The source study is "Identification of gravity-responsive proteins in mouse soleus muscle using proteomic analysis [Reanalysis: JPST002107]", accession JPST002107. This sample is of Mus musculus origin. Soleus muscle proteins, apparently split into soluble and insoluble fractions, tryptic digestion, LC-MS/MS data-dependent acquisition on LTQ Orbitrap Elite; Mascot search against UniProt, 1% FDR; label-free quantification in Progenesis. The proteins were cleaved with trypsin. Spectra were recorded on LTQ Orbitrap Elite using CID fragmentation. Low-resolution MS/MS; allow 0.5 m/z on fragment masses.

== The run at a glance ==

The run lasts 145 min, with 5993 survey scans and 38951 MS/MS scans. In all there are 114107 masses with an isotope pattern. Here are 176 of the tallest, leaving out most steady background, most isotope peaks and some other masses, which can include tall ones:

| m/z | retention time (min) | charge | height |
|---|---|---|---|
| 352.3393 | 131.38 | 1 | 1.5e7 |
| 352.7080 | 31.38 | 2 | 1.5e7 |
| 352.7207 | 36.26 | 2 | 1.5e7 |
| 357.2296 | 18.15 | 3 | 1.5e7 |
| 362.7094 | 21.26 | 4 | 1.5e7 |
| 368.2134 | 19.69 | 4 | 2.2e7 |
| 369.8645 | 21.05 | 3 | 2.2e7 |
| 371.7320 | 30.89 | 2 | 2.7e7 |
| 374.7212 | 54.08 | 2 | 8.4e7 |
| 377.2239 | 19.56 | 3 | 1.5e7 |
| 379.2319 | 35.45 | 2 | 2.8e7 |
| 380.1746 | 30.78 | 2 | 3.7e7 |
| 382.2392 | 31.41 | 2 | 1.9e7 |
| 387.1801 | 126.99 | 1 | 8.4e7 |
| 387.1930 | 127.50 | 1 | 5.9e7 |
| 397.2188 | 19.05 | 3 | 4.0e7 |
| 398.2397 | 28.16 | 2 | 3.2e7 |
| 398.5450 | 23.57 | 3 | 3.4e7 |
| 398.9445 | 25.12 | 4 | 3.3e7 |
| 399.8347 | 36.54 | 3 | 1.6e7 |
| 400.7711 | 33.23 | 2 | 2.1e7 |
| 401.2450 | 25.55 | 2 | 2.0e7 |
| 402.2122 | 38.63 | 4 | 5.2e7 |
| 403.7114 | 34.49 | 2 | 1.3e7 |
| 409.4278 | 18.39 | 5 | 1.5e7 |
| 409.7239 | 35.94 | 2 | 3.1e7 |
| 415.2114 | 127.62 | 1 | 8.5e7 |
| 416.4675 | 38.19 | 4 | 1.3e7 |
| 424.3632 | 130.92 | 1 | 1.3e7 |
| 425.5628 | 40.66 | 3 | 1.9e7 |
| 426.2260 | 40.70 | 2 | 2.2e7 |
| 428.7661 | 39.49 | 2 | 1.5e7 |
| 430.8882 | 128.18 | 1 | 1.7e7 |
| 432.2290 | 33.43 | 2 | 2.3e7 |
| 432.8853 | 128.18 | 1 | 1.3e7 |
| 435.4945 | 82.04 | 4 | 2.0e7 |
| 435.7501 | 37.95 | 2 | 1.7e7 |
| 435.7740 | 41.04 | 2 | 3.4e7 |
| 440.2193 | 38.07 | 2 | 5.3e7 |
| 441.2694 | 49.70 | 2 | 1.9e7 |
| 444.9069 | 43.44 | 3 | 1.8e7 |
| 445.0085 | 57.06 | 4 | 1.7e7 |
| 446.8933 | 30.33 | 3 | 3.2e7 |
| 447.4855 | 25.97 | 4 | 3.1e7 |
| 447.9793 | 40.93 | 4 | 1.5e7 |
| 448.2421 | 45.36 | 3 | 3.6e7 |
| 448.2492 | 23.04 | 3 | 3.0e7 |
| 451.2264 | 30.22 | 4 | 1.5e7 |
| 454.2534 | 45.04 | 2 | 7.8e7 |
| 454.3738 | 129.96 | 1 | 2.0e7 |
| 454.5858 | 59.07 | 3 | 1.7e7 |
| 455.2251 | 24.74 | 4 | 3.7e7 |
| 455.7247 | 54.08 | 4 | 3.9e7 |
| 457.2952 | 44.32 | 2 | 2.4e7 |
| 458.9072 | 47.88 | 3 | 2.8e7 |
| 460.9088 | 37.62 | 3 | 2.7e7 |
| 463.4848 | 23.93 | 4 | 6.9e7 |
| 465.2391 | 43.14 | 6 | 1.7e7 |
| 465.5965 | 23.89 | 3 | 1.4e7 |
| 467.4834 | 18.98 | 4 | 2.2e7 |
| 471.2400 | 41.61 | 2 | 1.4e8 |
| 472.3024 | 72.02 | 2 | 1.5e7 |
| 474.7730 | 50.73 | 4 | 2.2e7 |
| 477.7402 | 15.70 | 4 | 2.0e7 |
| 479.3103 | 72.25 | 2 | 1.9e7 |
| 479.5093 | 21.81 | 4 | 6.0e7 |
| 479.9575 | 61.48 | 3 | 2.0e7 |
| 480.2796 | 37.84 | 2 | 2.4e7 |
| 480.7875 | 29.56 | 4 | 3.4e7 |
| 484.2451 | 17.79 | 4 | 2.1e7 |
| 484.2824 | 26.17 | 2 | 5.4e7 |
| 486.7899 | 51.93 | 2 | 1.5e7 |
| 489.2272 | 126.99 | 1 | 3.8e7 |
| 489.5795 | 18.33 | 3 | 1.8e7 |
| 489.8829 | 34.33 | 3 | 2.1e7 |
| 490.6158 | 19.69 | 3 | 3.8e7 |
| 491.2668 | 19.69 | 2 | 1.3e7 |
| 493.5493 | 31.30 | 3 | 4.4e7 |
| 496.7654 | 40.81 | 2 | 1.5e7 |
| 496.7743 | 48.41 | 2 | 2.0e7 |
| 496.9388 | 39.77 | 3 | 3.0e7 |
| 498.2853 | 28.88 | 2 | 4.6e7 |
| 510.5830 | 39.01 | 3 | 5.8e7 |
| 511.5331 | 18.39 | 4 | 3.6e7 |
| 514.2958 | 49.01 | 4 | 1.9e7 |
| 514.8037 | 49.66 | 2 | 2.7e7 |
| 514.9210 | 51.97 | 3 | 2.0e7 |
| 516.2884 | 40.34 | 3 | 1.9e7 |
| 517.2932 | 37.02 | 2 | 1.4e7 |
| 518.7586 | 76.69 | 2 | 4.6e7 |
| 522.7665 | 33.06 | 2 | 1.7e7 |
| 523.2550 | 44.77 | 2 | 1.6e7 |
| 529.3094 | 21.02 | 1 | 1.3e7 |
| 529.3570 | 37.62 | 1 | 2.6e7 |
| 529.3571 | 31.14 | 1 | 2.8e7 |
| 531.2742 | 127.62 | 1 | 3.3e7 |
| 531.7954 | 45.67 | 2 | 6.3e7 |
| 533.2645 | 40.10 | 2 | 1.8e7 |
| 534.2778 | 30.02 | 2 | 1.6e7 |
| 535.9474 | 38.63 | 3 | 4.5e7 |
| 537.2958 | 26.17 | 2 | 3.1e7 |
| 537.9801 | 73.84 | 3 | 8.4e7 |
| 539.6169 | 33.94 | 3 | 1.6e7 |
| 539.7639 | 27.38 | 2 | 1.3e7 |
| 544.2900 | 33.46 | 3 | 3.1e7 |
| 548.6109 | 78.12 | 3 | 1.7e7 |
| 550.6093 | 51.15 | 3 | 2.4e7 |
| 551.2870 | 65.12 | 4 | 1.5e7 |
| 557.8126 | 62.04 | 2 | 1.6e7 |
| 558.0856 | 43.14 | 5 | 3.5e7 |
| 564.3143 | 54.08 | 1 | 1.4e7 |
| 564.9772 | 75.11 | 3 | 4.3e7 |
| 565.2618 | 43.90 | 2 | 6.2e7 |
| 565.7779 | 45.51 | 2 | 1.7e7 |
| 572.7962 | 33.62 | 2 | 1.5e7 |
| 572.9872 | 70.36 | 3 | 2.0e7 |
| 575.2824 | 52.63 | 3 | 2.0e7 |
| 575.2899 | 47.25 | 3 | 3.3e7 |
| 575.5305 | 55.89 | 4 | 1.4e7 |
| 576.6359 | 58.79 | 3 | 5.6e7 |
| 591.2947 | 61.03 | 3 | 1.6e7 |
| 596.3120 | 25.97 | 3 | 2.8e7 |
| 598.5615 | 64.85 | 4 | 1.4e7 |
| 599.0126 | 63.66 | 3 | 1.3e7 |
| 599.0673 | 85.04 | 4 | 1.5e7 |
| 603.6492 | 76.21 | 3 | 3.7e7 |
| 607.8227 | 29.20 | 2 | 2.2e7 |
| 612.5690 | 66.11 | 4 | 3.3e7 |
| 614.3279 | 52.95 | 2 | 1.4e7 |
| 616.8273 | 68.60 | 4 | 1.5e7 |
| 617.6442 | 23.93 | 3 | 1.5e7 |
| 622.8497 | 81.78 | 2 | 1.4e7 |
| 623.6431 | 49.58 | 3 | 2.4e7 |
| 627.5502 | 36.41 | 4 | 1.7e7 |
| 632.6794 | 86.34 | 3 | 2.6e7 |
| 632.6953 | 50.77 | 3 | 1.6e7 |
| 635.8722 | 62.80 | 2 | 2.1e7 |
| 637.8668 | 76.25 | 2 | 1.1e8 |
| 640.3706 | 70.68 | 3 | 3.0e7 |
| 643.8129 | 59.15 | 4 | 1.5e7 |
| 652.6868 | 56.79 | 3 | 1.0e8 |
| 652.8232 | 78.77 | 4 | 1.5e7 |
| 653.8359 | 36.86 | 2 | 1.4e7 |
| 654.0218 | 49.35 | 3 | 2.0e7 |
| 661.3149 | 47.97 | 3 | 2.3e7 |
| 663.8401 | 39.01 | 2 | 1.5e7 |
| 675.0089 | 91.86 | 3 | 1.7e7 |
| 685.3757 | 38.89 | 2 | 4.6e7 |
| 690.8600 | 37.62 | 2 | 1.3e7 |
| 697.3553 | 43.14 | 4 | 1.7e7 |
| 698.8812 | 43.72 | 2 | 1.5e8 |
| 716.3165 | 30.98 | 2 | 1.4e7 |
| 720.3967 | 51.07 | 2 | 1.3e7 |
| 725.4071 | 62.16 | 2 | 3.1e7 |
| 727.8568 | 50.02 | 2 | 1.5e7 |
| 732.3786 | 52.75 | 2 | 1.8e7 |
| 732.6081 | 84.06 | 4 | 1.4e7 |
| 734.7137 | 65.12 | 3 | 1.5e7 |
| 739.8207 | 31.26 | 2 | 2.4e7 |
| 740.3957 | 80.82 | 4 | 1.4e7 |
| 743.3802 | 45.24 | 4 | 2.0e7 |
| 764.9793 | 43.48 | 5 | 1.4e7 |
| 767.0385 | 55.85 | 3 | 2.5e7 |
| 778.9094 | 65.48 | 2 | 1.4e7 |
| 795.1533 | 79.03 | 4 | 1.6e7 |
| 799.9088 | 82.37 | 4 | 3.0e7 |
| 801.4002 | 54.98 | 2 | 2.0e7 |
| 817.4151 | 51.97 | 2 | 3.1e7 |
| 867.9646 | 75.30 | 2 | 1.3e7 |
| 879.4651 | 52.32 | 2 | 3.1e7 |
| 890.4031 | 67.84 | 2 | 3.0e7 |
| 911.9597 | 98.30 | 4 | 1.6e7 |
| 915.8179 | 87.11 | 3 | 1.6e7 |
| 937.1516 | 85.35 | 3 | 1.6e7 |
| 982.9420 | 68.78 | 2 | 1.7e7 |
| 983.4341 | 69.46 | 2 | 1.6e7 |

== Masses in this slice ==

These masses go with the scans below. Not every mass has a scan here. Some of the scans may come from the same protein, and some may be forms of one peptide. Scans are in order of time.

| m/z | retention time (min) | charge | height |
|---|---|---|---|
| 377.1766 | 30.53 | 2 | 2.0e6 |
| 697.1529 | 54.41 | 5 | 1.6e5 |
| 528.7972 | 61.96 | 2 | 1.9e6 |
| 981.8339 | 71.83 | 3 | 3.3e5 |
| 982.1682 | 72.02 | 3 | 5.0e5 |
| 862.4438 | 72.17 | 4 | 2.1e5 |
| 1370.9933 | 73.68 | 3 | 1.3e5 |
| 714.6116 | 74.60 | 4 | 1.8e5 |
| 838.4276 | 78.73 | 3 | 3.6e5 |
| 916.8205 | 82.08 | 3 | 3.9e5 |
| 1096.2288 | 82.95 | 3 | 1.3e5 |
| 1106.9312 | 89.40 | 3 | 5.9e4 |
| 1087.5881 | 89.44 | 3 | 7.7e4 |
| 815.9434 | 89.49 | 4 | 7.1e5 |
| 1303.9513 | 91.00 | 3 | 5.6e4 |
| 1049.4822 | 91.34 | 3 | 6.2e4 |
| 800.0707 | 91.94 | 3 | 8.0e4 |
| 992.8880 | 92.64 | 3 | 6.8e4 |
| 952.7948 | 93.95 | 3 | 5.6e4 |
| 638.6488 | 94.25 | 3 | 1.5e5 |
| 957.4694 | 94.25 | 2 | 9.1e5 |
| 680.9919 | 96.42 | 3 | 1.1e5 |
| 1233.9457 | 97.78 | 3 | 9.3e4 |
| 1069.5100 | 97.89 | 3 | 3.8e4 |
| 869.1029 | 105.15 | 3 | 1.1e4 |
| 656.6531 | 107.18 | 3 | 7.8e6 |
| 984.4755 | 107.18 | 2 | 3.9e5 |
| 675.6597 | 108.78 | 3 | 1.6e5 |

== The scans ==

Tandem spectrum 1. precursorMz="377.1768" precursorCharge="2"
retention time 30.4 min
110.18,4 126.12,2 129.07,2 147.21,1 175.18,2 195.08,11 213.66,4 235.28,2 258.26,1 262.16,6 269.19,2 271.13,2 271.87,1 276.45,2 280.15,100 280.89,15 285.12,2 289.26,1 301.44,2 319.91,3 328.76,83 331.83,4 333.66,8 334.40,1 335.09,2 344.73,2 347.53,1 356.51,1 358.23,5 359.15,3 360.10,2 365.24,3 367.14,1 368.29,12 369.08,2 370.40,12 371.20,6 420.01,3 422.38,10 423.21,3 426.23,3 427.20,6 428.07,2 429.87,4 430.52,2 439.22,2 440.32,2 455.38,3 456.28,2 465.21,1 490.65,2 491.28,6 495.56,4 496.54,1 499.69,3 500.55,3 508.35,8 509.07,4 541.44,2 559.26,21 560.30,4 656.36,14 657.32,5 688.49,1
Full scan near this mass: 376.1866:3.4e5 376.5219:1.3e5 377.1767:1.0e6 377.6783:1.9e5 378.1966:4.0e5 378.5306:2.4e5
Likeliest peptide: no reliable match

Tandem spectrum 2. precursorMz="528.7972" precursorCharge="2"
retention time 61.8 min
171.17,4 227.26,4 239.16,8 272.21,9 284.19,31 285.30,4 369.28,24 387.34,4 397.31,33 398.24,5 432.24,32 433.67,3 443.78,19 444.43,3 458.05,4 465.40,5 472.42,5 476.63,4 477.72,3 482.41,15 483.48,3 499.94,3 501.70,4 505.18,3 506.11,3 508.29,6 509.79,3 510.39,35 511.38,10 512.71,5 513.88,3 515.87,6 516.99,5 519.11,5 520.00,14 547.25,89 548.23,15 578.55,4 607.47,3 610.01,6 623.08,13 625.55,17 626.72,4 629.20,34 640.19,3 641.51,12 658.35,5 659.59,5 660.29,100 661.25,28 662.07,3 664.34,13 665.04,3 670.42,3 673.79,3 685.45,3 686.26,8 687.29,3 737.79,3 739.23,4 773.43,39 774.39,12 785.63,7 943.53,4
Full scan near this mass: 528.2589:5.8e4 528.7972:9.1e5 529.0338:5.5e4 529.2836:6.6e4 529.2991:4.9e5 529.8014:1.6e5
Likeliest peptide: LGLLLDC(cam)PR (0.99)
From: Kelch-like protein 41 (Klhl41, A2AUC9)
Labelled peaks: y5 at 660.29, y4 at 547.25, y6 at 773.43, b5 at 510.39, b4 at 397.31, y3 at 432.24, b3 at 284.19, y5 iso1 at 661.25, a4 at 369.28, y7^2 at 443.78, b6 at 625.55, a5 at 482.41, y4 iso1 at 548.23, precursor-18^2 at 520.00, y6 iso1 at 774.39, b5 iso1 at 511.38, y2 at 272.21, b4 iso1 at 398.24, y8 at 943.53, b6 iso1 at 626.72, b2 at 171.17, b6-18 at 607.47

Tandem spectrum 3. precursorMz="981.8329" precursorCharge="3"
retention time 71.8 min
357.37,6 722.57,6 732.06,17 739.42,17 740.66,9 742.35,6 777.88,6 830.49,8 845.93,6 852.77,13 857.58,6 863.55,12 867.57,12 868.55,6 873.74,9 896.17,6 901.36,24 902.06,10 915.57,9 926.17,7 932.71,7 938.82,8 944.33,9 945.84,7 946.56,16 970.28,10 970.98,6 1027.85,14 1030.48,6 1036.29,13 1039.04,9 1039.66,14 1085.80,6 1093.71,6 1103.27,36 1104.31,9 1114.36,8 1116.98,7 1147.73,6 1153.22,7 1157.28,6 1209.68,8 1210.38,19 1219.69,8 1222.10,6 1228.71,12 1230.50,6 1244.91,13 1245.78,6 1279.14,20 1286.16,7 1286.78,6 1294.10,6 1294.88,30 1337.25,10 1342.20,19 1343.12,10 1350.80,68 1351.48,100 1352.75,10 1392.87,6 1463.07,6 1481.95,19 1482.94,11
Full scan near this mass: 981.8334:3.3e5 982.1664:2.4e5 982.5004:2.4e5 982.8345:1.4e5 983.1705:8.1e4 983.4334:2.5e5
Likeliest peptide: LQFHNVKPEC(cam)LDAYNKIC(cam)QEVLPK (0.99)
From: Protein NipSnap homolog 2 (Nipsnap2, O55126)
Labelled peaks: b22^2 at 1350.80, y18^2 at 1103.27, b12 at 1481.95, b6 at 739.42, y12^2 at 732.06, b8-18 at 946.56, b17^2 at 1036.29, y21^3 at 852.77, b20^2 at 1244.91, b7 at 867.57, y10 at 1228.71, b12 iso1 at 1482.94, y17^2 at 1039.04, y7 at 873.74, y23^3 at 944.33, b15^2 at 915.57, y20^2 at 1209.68, y15^2 at 926.17, b7 iso1 at 868.55, y14^2 at 845.93, b21^2 at 1294.10, b9 at 1093.71

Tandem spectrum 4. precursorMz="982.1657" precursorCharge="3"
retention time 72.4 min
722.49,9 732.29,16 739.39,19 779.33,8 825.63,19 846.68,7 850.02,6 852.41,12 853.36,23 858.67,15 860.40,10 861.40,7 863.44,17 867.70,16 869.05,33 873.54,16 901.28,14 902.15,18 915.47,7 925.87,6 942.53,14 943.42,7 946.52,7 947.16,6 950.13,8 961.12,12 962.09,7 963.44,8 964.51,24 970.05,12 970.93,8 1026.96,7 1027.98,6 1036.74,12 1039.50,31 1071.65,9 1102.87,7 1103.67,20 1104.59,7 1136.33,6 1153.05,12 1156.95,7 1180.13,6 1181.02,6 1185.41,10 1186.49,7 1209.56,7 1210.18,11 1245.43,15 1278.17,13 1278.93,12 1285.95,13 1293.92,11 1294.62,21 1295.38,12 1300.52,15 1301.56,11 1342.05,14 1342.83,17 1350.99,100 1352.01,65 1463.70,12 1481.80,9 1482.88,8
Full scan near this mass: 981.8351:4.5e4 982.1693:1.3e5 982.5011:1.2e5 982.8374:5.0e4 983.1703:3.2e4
Against scan 3, the neutral mass is about 1.00 Da heavier. Recurring here: scan 3's b6, b7, b12, b17^2, b22^2, y7, y17^2 and y18^2.
Likeliest peptide: LQFHNVKPEC(cam)LDAYN(deam)KIC(cam)QEVLPK (0.70); else LQFHNVKPEC(cam)LDAYNKIC(cam)QEVLPK via the M+1 peak (0.10); else LQFHNVKPEC(cam)LDAYNKIC(cam)Q(deam)EVLPK (0.05)
From: Protein NipSnap homolog 2 (Nipsnap2, O55126)
Labelled peaks (best match): b22^2 at 1350.99, y17^2 at 1039.50, b8 at 964.51, b21^2 at 1294.62, y18^2 at 1103.67, b6 at 739.39, y22^3 at 902.15, y12^2 or b12-18^2 at 732.29, y7 at 873.54, b7 at 867.70, b14^2 at 858.67, b20^2 at 1245.43, y12 at 1463.70, y19^2 at 1153.05, b17^2 at 1036.74, y20^2 at 1210.18, b12 at 1481.80, b6-17 at 722.49, b12 iso1 at 1482.88, y14^2 at 846.68, b8-18 at 946.52

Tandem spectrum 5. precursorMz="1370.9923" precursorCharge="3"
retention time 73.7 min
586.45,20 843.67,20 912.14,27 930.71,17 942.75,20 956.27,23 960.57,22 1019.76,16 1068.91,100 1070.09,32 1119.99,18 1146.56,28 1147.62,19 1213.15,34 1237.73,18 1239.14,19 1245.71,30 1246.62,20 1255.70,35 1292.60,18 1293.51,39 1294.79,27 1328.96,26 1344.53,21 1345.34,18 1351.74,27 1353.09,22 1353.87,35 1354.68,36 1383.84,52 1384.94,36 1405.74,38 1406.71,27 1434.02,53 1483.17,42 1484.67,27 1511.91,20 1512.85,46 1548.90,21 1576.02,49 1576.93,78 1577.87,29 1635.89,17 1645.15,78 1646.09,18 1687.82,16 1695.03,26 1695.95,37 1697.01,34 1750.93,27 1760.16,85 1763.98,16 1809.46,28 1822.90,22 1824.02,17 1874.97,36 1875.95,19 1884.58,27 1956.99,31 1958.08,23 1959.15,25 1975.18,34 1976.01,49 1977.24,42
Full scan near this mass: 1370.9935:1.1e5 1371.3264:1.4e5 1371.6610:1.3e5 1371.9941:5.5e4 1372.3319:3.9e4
Likeliest peptide: no confident match

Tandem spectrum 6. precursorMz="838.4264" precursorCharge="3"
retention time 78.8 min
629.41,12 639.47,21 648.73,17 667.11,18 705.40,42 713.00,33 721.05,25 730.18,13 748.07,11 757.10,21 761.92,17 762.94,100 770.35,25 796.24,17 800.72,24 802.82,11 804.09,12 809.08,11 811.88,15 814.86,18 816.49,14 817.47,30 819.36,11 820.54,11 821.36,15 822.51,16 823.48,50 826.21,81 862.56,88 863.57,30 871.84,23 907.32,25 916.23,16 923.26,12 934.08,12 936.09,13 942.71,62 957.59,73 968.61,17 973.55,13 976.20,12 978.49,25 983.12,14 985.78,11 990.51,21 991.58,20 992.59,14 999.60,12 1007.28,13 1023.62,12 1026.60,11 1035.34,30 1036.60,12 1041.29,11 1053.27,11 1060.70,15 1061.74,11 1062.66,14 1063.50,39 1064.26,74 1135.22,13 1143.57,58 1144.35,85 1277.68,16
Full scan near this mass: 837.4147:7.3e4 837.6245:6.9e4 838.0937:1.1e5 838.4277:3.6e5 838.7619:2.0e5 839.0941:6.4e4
Likeliest peptide: LLC(cam)GGGAAADRGYFIQPTVFGDVK via the M+1 peak (0.75); else LLC(cam)GGGAAADRGYFIQ(deam)PTVFGDVK (0.10)
From: Aldehyde dehydrogenase, mitochondrial (Aldh2, P47738)
Labelled peaks (best match): y22^3 at 762.94, y8 at 862.56, b16^2 at 826.21, y17^2 at 942.71, y22^2 at 1143.57, b14^2 at 705.40, y21^2 at 1063.50, y8 iso1 at 863.57, y20^2 at 1035.34, y9 at 990.51, b15^2 at 761.92, b7 at 629.41

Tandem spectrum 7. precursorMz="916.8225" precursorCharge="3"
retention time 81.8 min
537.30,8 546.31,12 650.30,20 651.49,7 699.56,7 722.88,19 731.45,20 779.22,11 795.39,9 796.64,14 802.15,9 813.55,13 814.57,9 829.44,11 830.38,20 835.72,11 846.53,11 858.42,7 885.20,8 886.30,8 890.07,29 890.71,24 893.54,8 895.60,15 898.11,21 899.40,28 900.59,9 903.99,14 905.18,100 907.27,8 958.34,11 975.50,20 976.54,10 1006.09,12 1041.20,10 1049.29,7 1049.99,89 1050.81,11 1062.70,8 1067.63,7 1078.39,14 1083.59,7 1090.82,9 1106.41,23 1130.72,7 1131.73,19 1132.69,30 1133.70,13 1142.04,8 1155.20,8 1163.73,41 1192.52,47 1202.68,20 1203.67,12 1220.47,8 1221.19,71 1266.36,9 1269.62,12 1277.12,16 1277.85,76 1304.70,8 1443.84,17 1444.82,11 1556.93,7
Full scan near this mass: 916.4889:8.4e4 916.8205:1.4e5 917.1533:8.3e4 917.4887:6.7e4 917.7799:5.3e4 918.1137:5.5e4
Likeliest peptide: LYSTWIGGSILASLDTFKKM(ox)WVSK via the M+1 peak (0.40)
From: Beta-centractin (Actr1b, Q8R5C5) (or a close relative), if the peptide is right
Labelled peaks: y21^2 at 1192.52, a11 at 1163.73, b14-18^2 at 722.88, b10 at 1078.39, y13^2 at 779.22, y14^2 at 835.72, y20^2 at 1142.04, y13 at 1556.93, y19^2 at 1049.29

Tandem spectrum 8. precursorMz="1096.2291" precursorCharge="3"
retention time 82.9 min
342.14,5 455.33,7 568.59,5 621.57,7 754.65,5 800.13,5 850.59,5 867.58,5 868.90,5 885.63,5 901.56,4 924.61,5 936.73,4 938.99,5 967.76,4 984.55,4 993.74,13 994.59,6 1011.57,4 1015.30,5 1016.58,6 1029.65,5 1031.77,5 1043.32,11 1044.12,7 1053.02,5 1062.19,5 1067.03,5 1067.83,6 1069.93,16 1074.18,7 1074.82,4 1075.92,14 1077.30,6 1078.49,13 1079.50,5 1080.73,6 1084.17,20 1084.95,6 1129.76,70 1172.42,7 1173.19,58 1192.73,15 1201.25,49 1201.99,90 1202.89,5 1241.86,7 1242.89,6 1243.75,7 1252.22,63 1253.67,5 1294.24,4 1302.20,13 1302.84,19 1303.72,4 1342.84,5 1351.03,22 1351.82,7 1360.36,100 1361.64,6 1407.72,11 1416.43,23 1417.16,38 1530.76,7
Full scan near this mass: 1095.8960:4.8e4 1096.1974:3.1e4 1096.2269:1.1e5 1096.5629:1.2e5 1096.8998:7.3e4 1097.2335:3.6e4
Likeliest peptide: IIDIIDTTGSGDVN(deam)TATEVEPKDGEIIGLSGR (0.60); else IIDIIDTTGSGDVNTATEVEPKDGEIIGLSGR via the M+1 peak (0.10)
From: Tripeptidyl-peptidase 2 (Tpp2, Q64514), if the peptide is right
Labelled peaks (best match): y27^2 at 1360.36, y24^2 at 1201.99, y22^2 at 1129.76, y25^2 at 1252.22, y23^2 at 1173.19, y28^2 at 1417.16, y27-18^2 at 1351.03, y26^2 at 1302.84, y24-18^2 at 1192.73, y19^2 at 993.74, y28-18^2 at 1407.72, y20^2 at 1043.32, y30^2 at 1530.76, b4 at 455.33, y12^2 at 621.57, y12 at 1241.86, y12 iso1 at 1242.89, y10 at 1016.58, b5 at 568.59, b8 at 885.63, y16^2 at 850.59, b3 at 342.14, y15^2 at 800.13, b10 at 1029.65, b8-18 at 867.58, b9-18 at 924.61, b10-18 at 1011.57, y18^2 at 936.73, y9 at 901.56

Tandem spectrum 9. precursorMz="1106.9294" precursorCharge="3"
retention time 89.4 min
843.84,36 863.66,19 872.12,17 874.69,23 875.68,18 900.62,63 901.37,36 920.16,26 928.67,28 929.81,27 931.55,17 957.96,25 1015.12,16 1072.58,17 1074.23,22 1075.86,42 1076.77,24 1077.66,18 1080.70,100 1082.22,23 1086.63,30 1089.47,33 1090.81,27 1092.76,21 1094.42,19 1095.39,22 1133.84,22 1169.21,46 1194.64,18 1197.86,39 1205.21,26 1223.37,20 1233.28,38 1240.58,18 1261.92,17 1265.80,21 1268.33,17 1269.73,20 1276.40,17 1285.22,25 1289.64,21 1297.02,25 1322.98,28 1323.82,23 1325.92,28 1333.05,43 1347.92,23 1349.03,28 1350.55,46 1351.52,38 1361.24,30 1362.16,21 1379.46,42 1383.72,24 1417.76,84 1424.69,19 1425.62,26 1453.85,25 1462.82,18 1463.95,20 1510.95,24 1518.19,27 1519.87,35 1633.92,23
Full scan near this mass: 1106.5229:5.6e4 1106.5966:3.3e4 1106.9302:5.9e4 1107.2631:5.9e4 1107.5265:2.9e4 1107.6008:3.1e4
Likeliest peptide: no reliable match

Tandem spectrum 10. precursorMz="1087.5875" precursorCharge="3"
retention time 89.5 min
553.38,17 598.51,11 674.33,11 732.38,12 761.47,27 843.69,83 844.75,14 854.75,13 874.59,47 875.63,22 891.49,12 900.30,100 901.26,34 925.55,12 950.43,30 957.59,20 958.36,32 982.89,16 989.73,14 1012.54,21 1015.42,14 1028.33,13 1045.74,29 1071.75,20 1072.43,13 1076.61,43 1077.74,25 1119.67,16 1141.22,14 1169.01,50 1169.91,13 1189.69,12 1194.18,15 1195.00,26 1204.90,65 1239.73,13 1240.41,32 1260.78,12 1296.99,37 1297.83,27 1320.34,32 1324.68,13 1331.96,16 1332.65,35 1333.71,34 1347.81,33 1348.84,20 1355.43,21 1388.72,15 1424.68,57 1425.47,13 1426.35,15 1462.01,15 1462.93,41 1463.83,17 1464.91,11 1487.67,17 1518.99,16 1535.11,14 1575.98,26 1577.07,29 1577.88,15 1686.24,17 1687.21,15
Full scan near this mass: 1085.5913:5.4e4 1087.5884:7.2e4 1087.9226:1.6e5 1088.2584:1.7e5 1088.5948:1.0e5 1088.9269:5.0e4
Likeliest peptide: KVADALANAAGHLDDLPGALSALSDLHAHKLR (0.99)
From: Alpha globin 1 (Hba-a1, Q91VB8)
Labelled peaks: y17^2 at 900.30, y16^2 at 843.69, y28^2 at 1424.68, y22^2 at 1169.01, y7 at 874.59, y9 at 1076.61, y25^2 at 1296.99, y26^2 at 1332.65, y12 at 1347.81, b16 iso1 at 1577.07, y6 at 761.47, b16 at 1575.98, y9 iso1 at 1077.74, y7 iso1 at 875.63, y12 iso1 at 1348.84, y20^2 at 1071.75, y18^2 or b20^2 at 957.59, y4 at 553.38, b30^2 at 1487.67, b12 at 1119.67, y27^2 at 1388.72, b25^2 at 1194.18, y19^2 at 1015.42, y8 at 989.73, b31-18^2 at 1535.11, y24^2 at 1239.73, y11 at 1260.78, y10 at 1189.69, b10 at 925.55, b6 at 598.51, b14^2 or y12^2 at 674.33

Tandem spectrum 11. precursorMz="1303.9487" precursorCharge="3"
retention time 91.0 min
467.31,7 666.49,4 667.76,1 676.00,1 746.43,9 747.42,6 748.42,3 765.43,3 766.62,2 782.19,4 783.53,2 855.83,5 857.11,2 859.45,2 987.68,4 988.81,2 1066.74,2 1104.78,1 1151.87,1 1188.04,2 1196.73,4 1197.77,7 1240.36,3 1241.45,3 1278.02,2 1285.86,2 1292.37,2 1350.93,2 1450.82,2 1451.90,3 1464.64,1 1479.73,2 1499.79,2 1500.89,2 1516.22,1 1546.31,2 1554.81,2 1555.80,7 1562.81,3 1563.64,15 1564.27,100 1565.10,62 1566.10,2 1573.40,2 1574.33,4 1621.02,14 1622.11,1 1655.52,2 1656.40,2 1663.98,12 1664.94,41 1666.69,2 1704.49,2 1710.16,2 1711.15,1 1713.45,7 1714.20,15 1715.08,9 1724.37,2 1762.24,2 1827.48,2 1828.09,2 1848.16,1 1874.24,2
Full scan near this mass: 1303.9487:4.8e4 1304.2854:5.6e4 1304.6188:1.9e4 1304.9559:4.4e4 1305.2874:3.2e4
Likeliest peptide: QGANIVSLPEC(cam)FNSPYGTTYFPDYAEKIPGESTQK via the M+1 peak (0.40); else QGANIVSLPEC(cam)FN(deam)SPYGTTYFPDYAEKIPGESTQK (0.20)
From: Omega-amidase NIT2 (Nit2, Q9JHW2), if the peptide is right
Labelled peaks (best match): y27^2 at 1563.64, y29^2 at 1663.98, y7 at 746.43, b5-17 at 467.31, y30^2 at 1713.45, y21^2 at 1196.73, y14^2 at 782.19, b8-18 at 765.43, y14 at 1562.81, y22^2 at 1240.36, y27-18^2 at 1554.81, y25^2 at 1450.82, y19^2 at 1066.74, b8-18 iso1 at 766.62

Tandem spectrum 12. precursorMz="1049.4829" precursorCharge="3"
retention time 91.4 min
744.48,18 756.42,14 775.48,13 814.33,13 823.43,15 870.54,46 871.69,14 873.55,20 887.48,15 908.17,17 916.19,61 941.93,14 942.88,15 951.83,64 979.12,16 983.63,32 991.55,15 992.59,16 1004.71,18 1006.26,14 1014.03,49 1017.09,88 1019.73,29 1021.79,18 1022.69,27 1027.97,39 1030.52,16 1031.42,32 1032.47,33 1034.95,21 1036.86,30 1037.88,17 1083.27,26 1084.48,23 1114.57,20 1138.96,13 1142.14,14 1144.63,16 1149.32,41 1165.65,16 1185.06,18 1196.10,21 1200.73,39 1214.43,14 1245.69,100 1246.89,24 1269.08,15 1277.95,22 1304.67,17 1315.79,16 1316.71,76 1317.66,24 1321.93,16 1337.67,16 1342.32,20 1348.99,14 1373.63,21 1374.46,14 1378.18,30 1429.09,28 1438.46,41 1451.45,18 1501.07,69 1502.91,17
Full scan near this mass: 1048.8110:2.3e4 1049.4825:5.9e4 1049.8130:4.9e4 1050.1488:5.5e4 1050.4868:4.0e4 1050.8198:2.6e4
Likeliest peptide: (cam)-LTEDEVEKLMAGQEDSNGC(cam)INYEAFVK (0.35); else LTEDEVEK(cam)LMAGQEDSNGC(cam)INYEAFVK (0.10); else LTED(cam)EVEKLMAGQEDSNGC(cam)INYEAFVK (0.10); else LTE(cam)DEVEKLMAGQEDSNGC(cam)INYEAFVK (0.05)
From: Myosin light chain 3 (Myl3, P09542), if the peptide is right
Labelled peaks (best match): b10 at 1245.69, y18^2 at 1017.09, b11 at 1316.71, b26^2 at 1501.07, y17^2 at 951.83, y16^2 at 916.19, y7 at 870.54, y25^2 at 1438.46, y10 at 1200.73, y8 at 983.63, b11 iso1 at 1317.66, b22^2 at 1277.95, y24^2 or b12 at 1373.63, b21^2 at 1196.10, b7 or b15^2 at 873.55, b9 at 1114.57, b23^2 at 1342.32, b6 at 744.48, b25^2 at 1451.45, y14^2 at 823.43, y15^2 at 887.48, y6 at 756.42, y7 iso1 at 871.69

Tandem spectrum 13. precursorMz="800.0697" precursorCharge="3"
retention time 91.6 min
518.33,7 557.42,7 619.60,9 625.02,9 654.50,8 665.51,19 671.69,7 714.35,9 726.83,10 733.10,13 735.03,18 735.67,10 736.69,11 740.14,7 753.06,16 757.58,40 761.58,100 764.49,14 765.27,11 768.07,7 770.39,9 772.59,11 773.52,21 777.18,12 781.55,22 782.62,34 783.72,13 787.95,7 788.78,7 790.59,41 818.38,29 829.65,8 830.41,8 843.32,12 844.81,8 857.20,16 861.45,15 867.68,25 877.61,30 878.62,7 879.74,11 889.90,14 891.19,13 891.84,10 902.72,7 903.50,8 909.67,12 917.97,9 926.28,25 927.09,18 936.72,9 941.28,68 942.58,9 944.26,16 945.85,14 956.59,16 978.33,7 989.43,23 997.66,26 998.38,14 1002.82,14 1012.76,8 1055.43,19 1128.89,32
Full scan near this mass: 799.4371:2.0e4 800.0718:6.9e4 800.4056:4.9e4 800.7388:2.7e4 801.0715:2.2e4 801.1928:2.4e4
Likeliest peptide: AAFDIFVLGAEDGC(cam)ISTK(cam)ELGK (0.20); else AAFDIFVLGAEDGC(cam)ISTKE(cam)LGK (0.05)
From: Troponin C, slow skeletal and cardiac muscles (Tnnc1, P19123), if the peptide is right
Labelled peaks (best match): y14^2 at 761.58, y17^2 at 941.28, b15^2 at 790.59, y20^2 at 1128.89, b8 at 877.61, y18^2 at 997.66, y16^2 at 867.68, b6 or y18^3 at 665.51, b7 at 764.49, y13^2 at 733.10, b8 iso1 at 878.62, b5 at 518.33

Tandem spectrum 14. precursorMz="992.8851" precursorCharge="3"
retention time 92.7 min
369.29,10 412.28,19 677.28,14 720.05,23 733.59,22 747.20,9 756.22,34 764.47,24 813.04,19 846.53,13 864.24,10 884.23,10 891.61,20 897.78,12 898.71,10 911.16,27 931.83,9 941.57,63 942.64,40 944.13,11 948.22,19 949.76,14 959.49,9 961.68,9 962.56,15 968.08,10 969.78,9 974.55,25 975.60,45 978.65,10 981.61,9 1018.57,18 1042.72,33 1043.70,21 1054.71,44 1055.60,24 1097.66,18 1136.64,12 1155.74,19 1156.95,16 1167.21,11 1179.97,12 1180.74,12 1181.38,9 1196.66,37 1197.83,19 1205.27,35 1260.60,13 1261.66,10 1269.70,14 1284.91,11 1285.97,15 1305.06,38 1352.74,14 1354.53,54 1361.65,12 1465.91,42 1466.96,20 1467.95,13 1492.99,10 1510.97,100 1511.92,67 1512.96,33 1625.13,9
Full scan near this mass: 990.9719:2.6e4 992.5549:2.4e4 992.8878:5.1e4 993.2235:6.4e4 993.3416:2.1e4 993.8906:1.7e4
Likeliest peptide: no reliable match

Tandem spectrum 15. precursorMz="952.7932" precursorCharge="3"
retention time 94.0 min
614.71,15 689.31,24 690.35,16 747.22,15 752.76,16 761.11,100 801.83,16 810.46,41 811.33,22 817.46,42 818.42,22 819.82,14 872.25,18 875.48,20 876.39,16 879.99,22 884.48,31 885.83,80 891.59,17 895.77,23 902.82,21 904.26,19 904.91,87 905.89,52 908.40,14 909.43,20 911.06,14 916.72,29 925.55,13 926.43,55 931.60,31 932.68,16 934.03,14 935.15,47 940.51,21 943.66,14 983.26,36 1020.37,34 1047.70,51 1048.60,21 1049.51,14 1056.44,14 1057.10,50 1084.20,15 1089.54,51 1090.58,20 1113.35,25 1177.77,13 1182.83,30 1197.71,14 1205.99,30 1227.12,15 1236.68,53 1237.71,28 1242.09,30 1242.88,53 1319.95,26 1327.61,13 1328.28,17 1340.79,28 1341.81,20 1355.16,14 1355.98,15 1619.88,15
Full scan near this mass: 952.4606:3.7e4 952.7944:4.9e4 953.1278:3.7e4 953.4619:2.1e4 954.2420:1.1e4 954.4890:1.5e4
Likeliest peptide: no peptide assigned

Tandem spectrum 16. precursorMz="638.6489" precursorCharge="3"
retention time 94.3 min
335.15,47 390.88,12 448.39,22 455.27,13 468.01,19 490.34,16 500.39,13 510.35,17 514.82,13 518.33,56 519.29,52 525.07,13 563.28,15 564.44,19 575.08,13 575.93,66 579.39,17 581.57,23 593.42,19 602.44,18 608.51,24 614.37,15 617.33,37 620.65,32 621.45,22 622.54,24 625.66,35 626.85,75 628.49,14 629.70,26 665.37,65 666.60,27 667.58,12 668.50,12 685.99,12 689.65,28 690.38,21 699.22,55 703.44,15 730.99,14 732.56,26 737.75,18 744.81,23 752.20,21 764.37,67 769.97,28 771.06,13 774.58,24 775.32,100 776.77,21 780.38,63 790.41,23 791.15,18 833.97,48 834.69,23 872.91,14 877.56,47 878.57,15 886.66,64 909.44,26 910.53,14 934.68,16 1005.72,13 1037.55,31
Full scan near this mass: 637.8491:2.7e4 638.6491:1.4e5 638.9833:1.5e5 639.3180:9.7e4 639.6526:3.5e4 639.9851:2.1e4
Likeliest peptide: AAFDIFVLGAEDGC(cam)ISTK (0.99)
From: Troponin C, slow skeletal and cardiac muscles (Tnnc1, P19123)
Labelled peaks: b7 at 764.37, y11^2 at 575.93, y6 or b6 at 665.37, y16^2 at 886.66, y7 at 780.38, b5 at 518.33, y13^2 at 699.22, b16^2 at 833.97, b8 at 877.56, y3 at 335.15, y12^2 or b12^2 at 625.66, y10 at 1037.55, y8 at 909.44, b15^2 at 790.41, y4 at 448.39, b9^2 at 468.01, a5 at 490.34, b8 iso1 at 878.57, y8 iso1 at 910.53, y8^2 at 455.27, y7^2 at 390.88

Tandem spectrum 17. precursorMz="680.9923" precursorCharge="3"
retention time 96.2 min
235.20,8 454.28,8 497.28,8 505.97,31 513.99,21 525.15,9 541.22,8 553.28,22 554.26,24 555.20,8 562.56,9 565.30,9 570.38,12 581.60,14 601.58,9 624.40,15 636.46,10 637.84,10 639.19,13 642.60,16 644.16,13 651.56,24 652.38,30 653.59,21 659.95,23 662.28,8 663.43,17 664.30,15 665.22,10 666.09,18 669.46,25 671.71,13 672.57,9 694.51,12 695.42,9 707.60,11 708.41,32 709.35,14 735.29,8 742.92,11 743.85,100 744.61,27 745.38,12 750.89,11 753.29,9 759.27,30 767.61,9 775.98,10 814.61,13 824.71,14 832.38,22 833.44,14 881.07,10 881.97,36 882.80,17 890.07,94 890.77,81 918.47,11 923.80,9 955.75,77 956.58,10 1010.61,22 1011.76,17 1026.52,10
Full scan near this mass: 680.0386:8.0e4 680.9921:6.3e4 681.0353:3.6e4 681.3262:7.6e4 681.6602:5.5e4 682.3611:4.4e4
Likeliest peptide: MMDFETFLPM(ox)LQH(cam)ISK (0.30); else MMDFETFLP(ox)MLQH(cam)ISK (0.10)
From: Myosin light chain 3 (Myl3, P09542), if the peptide is right
Labelled peaks (best match): y14^2 at 890.07, y15^2 at 955.75, y12^2 at 759.27, y5-17 at 652.38, y5 at 669.46, y13^2 at 832.38, y8^2 at 513.99, y10^2 at 644.16, y11^2 at 694.51, y9^2 at 570.38, b12^2 at 750.89, y8 at 1026.52, b4 at 525.15, y4 at 541.22, a2 at 235.20, a4 at 497.28

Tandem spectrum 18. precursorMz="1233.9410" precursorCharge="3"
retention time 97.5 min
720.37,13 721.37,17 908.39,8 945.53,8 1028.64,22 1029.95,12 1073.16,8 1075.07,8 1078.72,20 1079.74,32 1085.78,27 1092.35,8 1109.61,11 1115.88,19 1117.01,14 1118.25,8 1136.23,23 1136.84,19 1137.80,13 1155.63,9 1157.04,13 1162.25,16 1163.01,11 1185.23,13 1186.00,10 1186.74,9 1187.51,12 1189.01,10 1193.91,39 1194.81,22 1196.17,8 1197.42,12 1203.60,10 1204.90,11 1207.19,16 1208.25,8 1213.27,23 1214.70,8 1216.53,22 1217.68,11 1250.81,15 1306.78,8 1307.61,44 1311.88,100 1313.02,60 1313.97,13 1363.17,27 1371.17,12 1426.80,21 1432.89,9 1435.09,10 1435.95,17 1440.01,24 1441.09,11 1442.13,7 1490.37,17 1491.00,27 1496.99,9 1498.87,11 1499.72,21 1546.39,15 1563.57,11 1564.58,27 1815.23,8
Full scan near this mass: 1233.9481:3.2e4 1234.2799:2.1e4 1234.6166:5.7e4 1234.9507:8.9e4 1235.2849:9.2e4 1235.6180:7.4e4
Likeliest peptide: unassigned

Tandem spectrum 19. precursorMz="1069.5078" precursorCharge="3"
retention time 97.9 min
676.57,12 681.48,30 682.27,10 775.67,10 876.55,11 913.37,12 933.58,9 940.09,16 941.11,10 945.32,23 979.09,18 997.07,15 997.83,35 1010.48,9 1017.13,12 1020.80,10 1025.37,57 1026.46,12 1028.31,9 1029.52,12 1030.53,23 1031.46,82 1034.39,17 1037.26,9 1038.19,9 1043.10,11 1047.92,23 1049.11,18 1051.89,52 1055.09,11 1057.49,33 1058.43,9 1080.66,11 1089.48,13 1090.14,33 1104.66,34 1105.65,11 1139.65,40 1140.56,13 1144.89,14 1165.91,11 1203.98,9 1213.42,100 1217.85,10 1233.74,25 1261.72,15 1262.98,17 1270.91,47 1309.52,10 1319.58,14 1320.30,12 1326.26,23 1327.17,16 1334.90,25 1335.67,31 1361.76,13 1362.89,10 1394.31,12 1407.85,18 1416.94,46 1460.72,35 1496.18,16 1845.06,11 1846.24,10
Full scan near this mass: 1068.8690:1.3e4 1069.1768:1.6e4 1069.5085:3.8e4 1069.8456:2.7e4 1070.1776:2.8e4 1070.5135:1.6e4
Likeliest peptide: DTGTYEDFVEGLRVFDKEGN(deam)GTVMGAELR (0.55)
From: Myosin light chain 3 (Myl3, P09542), if the peptide is right
Labelled peaks: y22^2 at 1213.42, y28^3 or y10-17 at 1031.46, y19^2 at 1025.37, b18^2 at 1051.89, y23^2 at 1270.91, y25^2 at 1416.94, y21^2 at 1139.65, y27^3 at 997.83, y20^2 at 1090.14, y24-18^2 at 1326.26, y10-18 at 1030.53, y25-18^2 at 1407.85, y27^2 at 1496.18, y18^2 at 997.07, y6 at 676.57, y8 at 876.55, b21^2 at 1165.91, b12-18 at 1309.52, b9-18 at 1010.48, y9 at 933.58, b9 at 1028.31

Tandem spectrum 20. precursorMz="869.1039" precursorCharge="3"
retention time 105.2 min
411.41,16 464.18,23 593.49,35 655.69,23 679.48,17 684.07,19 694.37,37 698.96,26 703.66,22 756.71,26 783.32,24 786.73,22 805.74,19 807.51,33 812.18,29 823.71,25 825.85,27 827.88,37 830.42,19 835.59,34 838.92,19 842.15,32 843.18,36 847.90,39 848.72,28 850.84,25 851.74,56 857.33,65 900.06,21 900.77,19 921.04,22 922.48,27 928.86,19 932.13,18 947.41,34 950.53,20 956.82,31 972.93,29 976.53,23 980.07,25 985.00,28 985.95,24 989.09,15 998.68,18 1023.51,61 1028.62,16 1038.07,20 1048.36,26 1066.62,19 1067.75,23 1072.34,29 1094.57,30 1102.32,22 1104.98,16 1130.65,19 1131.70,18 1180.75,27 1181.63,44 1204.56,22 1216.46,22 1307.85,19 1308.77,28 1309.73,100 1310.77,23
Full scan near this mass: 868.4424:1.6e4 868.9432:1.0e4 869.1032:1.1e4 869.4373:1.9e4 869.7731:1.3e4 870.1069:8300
Likeliest peptide: no reliable match

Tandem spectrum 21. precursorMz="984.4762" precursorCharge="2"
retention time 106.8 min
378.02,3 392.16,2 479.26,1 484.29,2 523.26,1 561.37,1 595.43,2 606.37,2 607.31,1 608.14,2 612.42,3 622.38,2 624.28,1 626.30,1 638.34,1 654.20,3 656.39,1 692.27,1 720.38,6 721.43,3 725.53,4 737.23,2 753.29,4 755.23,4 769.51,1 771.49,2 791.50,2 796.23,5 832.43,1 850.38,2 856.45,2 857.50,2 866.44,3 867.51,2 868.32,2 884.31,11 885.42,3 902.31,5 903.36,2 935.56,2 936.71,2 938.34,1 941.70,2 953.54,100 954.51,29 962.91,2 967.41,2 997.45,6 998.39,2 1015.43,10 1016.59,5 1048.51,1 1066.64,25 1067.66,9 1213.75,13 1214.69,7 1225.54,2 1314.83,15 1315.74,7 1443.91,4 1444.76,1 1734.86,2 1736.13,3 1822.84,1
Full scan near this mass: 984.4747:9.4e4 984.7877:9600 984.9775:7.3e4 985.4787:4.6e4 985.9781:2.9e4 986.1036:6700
Likeliest peptide: MMDFETFLPMLQHISK (0.99)
From: Myosin light chain 3 (Myl3, P09542)
Labelled peaks: y8 at 953.54, y8 iso1 at 954.51, y9 at 1066.64, y11 at 1314.83, y10 at 1213.75, b7-18 at 884.31, b8 at 1015.43, y9 iso1 at 1067.66, y11 iso1 at 1315.74, y10 iso1 at 1214.69, b8-18 at 997.45, y13^2 at 796.23, b7 at 902.31, b8 iso1 at 1016.59, y6 at 725.53, y12 at 1443.91, b6 at 755.23, y5 at 612.42, b5 at 654.20, b3 at 378.02, b7-18 iso1 at 885.42, y4 at 484.29, b14 at 1734.86, b6-18 at 737.23, b7 iso1 at 903.36, b8-18 iso1 at 998.39, y12 iso1 at 1444.76

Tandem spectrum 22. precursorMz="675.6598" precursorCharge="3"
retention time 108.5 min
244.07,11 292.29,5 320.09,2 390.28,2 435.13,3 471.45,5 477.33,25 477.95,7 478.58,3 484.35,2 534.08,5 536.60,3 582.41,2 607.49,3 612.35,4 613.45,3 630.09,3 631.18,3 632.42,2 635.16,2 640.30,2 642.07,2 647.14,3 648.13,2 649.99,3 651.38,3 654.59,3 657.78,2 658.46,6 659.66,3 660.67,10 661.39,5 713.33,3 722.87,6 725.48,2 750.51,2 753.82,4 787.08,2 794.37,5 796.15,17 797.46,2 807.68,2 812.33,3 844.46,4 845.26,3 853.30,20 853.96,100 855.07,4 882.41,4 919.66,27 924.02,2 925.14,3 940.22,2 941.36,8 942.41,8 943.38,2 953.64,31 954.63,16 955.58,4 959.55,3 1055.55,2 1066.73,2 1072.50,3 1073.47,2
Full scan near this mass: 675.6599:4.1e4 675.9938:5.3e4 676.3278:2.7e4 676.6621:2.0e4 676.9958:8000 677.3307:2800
Relative to scan 21, the neutral mass is about 57.02 Da heavier. Recurring here: that scan's y4, y5, y6, y8 and y13^2. Moved by the same mass: scan 21's b3 to 435.13, b6 to 812.33, b7 to 959.55, b8 to 1072.50.
Likeliest peptide: (cam)-MMDFETFLPMLQHISK (0.60); else MM(cam)DFETFLPMLQHISK (0.10)
From: Myosin light chain 3 (Myl3, P09542), if the peptide is right
Labelled peaks (best match): y8 at 953.64, y8^2 at 477.33, y14^2 at 853.30, y13^2 at 796.15, y8 iso1 at 954.63, b7-18 at 941.36, b6-18 at 794.37, y5 at 612.35, b6 at 812.33, b8 at 1072.50, b3 at 435.13, b7 at 959.55, y4 at 484.35, y6 at 725.48, b2 at 320.09, b8 iso1 at 1073.47

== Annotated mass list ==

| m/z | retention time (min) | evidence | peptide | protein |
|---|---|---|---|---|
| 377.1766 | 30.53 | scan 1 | unlabelled | - |
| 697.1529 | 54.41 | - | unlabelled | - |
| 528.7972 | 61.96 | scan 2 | LGLLLDC(cam)PR | Klhl41 |
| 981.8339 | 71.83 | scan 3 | LQFHNVKPEC(cam)LDAYNKIC(cam)QEVLPK | Nipsnap2 |
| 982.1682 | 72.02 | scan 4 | LQFHNVKPEC(cam)LDAYN(deam)KIC(cam)QEVLPK (modification uncertain) | Nipsnap2 |
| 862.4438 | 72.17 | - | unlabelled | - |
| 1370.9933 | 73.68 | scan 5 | unlabelled | - |
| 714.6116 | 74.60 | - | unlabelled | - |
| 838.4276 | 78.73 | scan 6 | LLC(cam)GGGAAADRGYFIQPTVFGDVK via the M+1 peak (uncertain) | Aldh2 |
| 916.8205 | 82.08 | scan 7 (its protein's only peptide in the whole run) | LYSTWIGGSILASLDTFKKM(ox)WVSK via the M+1 peak (only a guess) | Actr1b (or a close relative), if the peptide is right (rests on one peptide) |
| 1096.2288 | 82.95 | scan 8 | IIDIIDTTGSGDVN(deam)TATEVEPKDGEIIGLSGR (uncertain) | Tpp2, if the peptide is right |
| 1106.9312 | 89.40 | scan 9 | unlabelled | - |
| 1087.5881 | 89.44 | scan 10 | KVADALANAAGHLDDLPGALSALSDLHAHKLR | Hba-a1 |
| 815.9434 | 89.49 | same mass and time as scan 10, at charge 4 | KVADALANAAGHLDDLPGALSALSDLHAHKLR | Hba-a1 |
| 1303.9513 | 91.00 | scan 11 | QGANIVSLPEC(cam)FNSPYGTTYFPDYAEKIPGESTQK via the M+1 peak (only a guess) | Nit2, if the peptide is right |
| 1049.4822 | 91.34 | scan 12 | (cam)-LTEDEVEKLMAGQEDSNGC(cam)INYEAFVK (only a guess) | Myl3, if the peptide is right |
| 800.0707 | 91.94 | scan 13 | AAFDIFVLGAEDGC(cam)ISTK(cam)ELGK (only a guess) | Tnnc1, if the peptide is right |
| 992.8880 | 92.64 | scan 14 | unlabelled | - |
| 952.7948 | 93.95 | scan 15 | unlabelled | - |
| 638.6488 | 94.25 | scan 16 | AAFDIFVLGAEDGC(cam)ISTK | Tnnc1 |
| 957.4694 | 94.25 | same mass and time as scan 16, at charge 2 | AAFDIFVLGAEDGC(cam)ISTK | Tnnc1 |
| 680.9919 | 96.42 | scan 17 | MMDFETFLPM(ox)LQH(cam)ISK (only a guess) | Myl3, if the peptide is right |
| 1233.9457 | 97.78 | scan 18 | unlabelled | - |
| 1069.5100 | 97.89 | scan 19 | DTGTYEDFVEGLRVFDKEGN(deam)GTVMGAELR (uncertain) | Myl3, if the peptide is right |
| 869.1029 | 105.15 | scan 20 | unlabelled | - |
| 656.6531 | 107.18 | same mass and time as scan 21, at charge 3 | MMDFETFLPMLQHISK | Myl3 |
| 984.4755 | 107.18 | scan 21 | MMDFETFLPMLQHISK | Myl3 |
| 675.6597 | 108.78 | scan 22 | (cam)-MMDFETFLPMLQHISK (uncertain) | Myl3, if the peptide is right |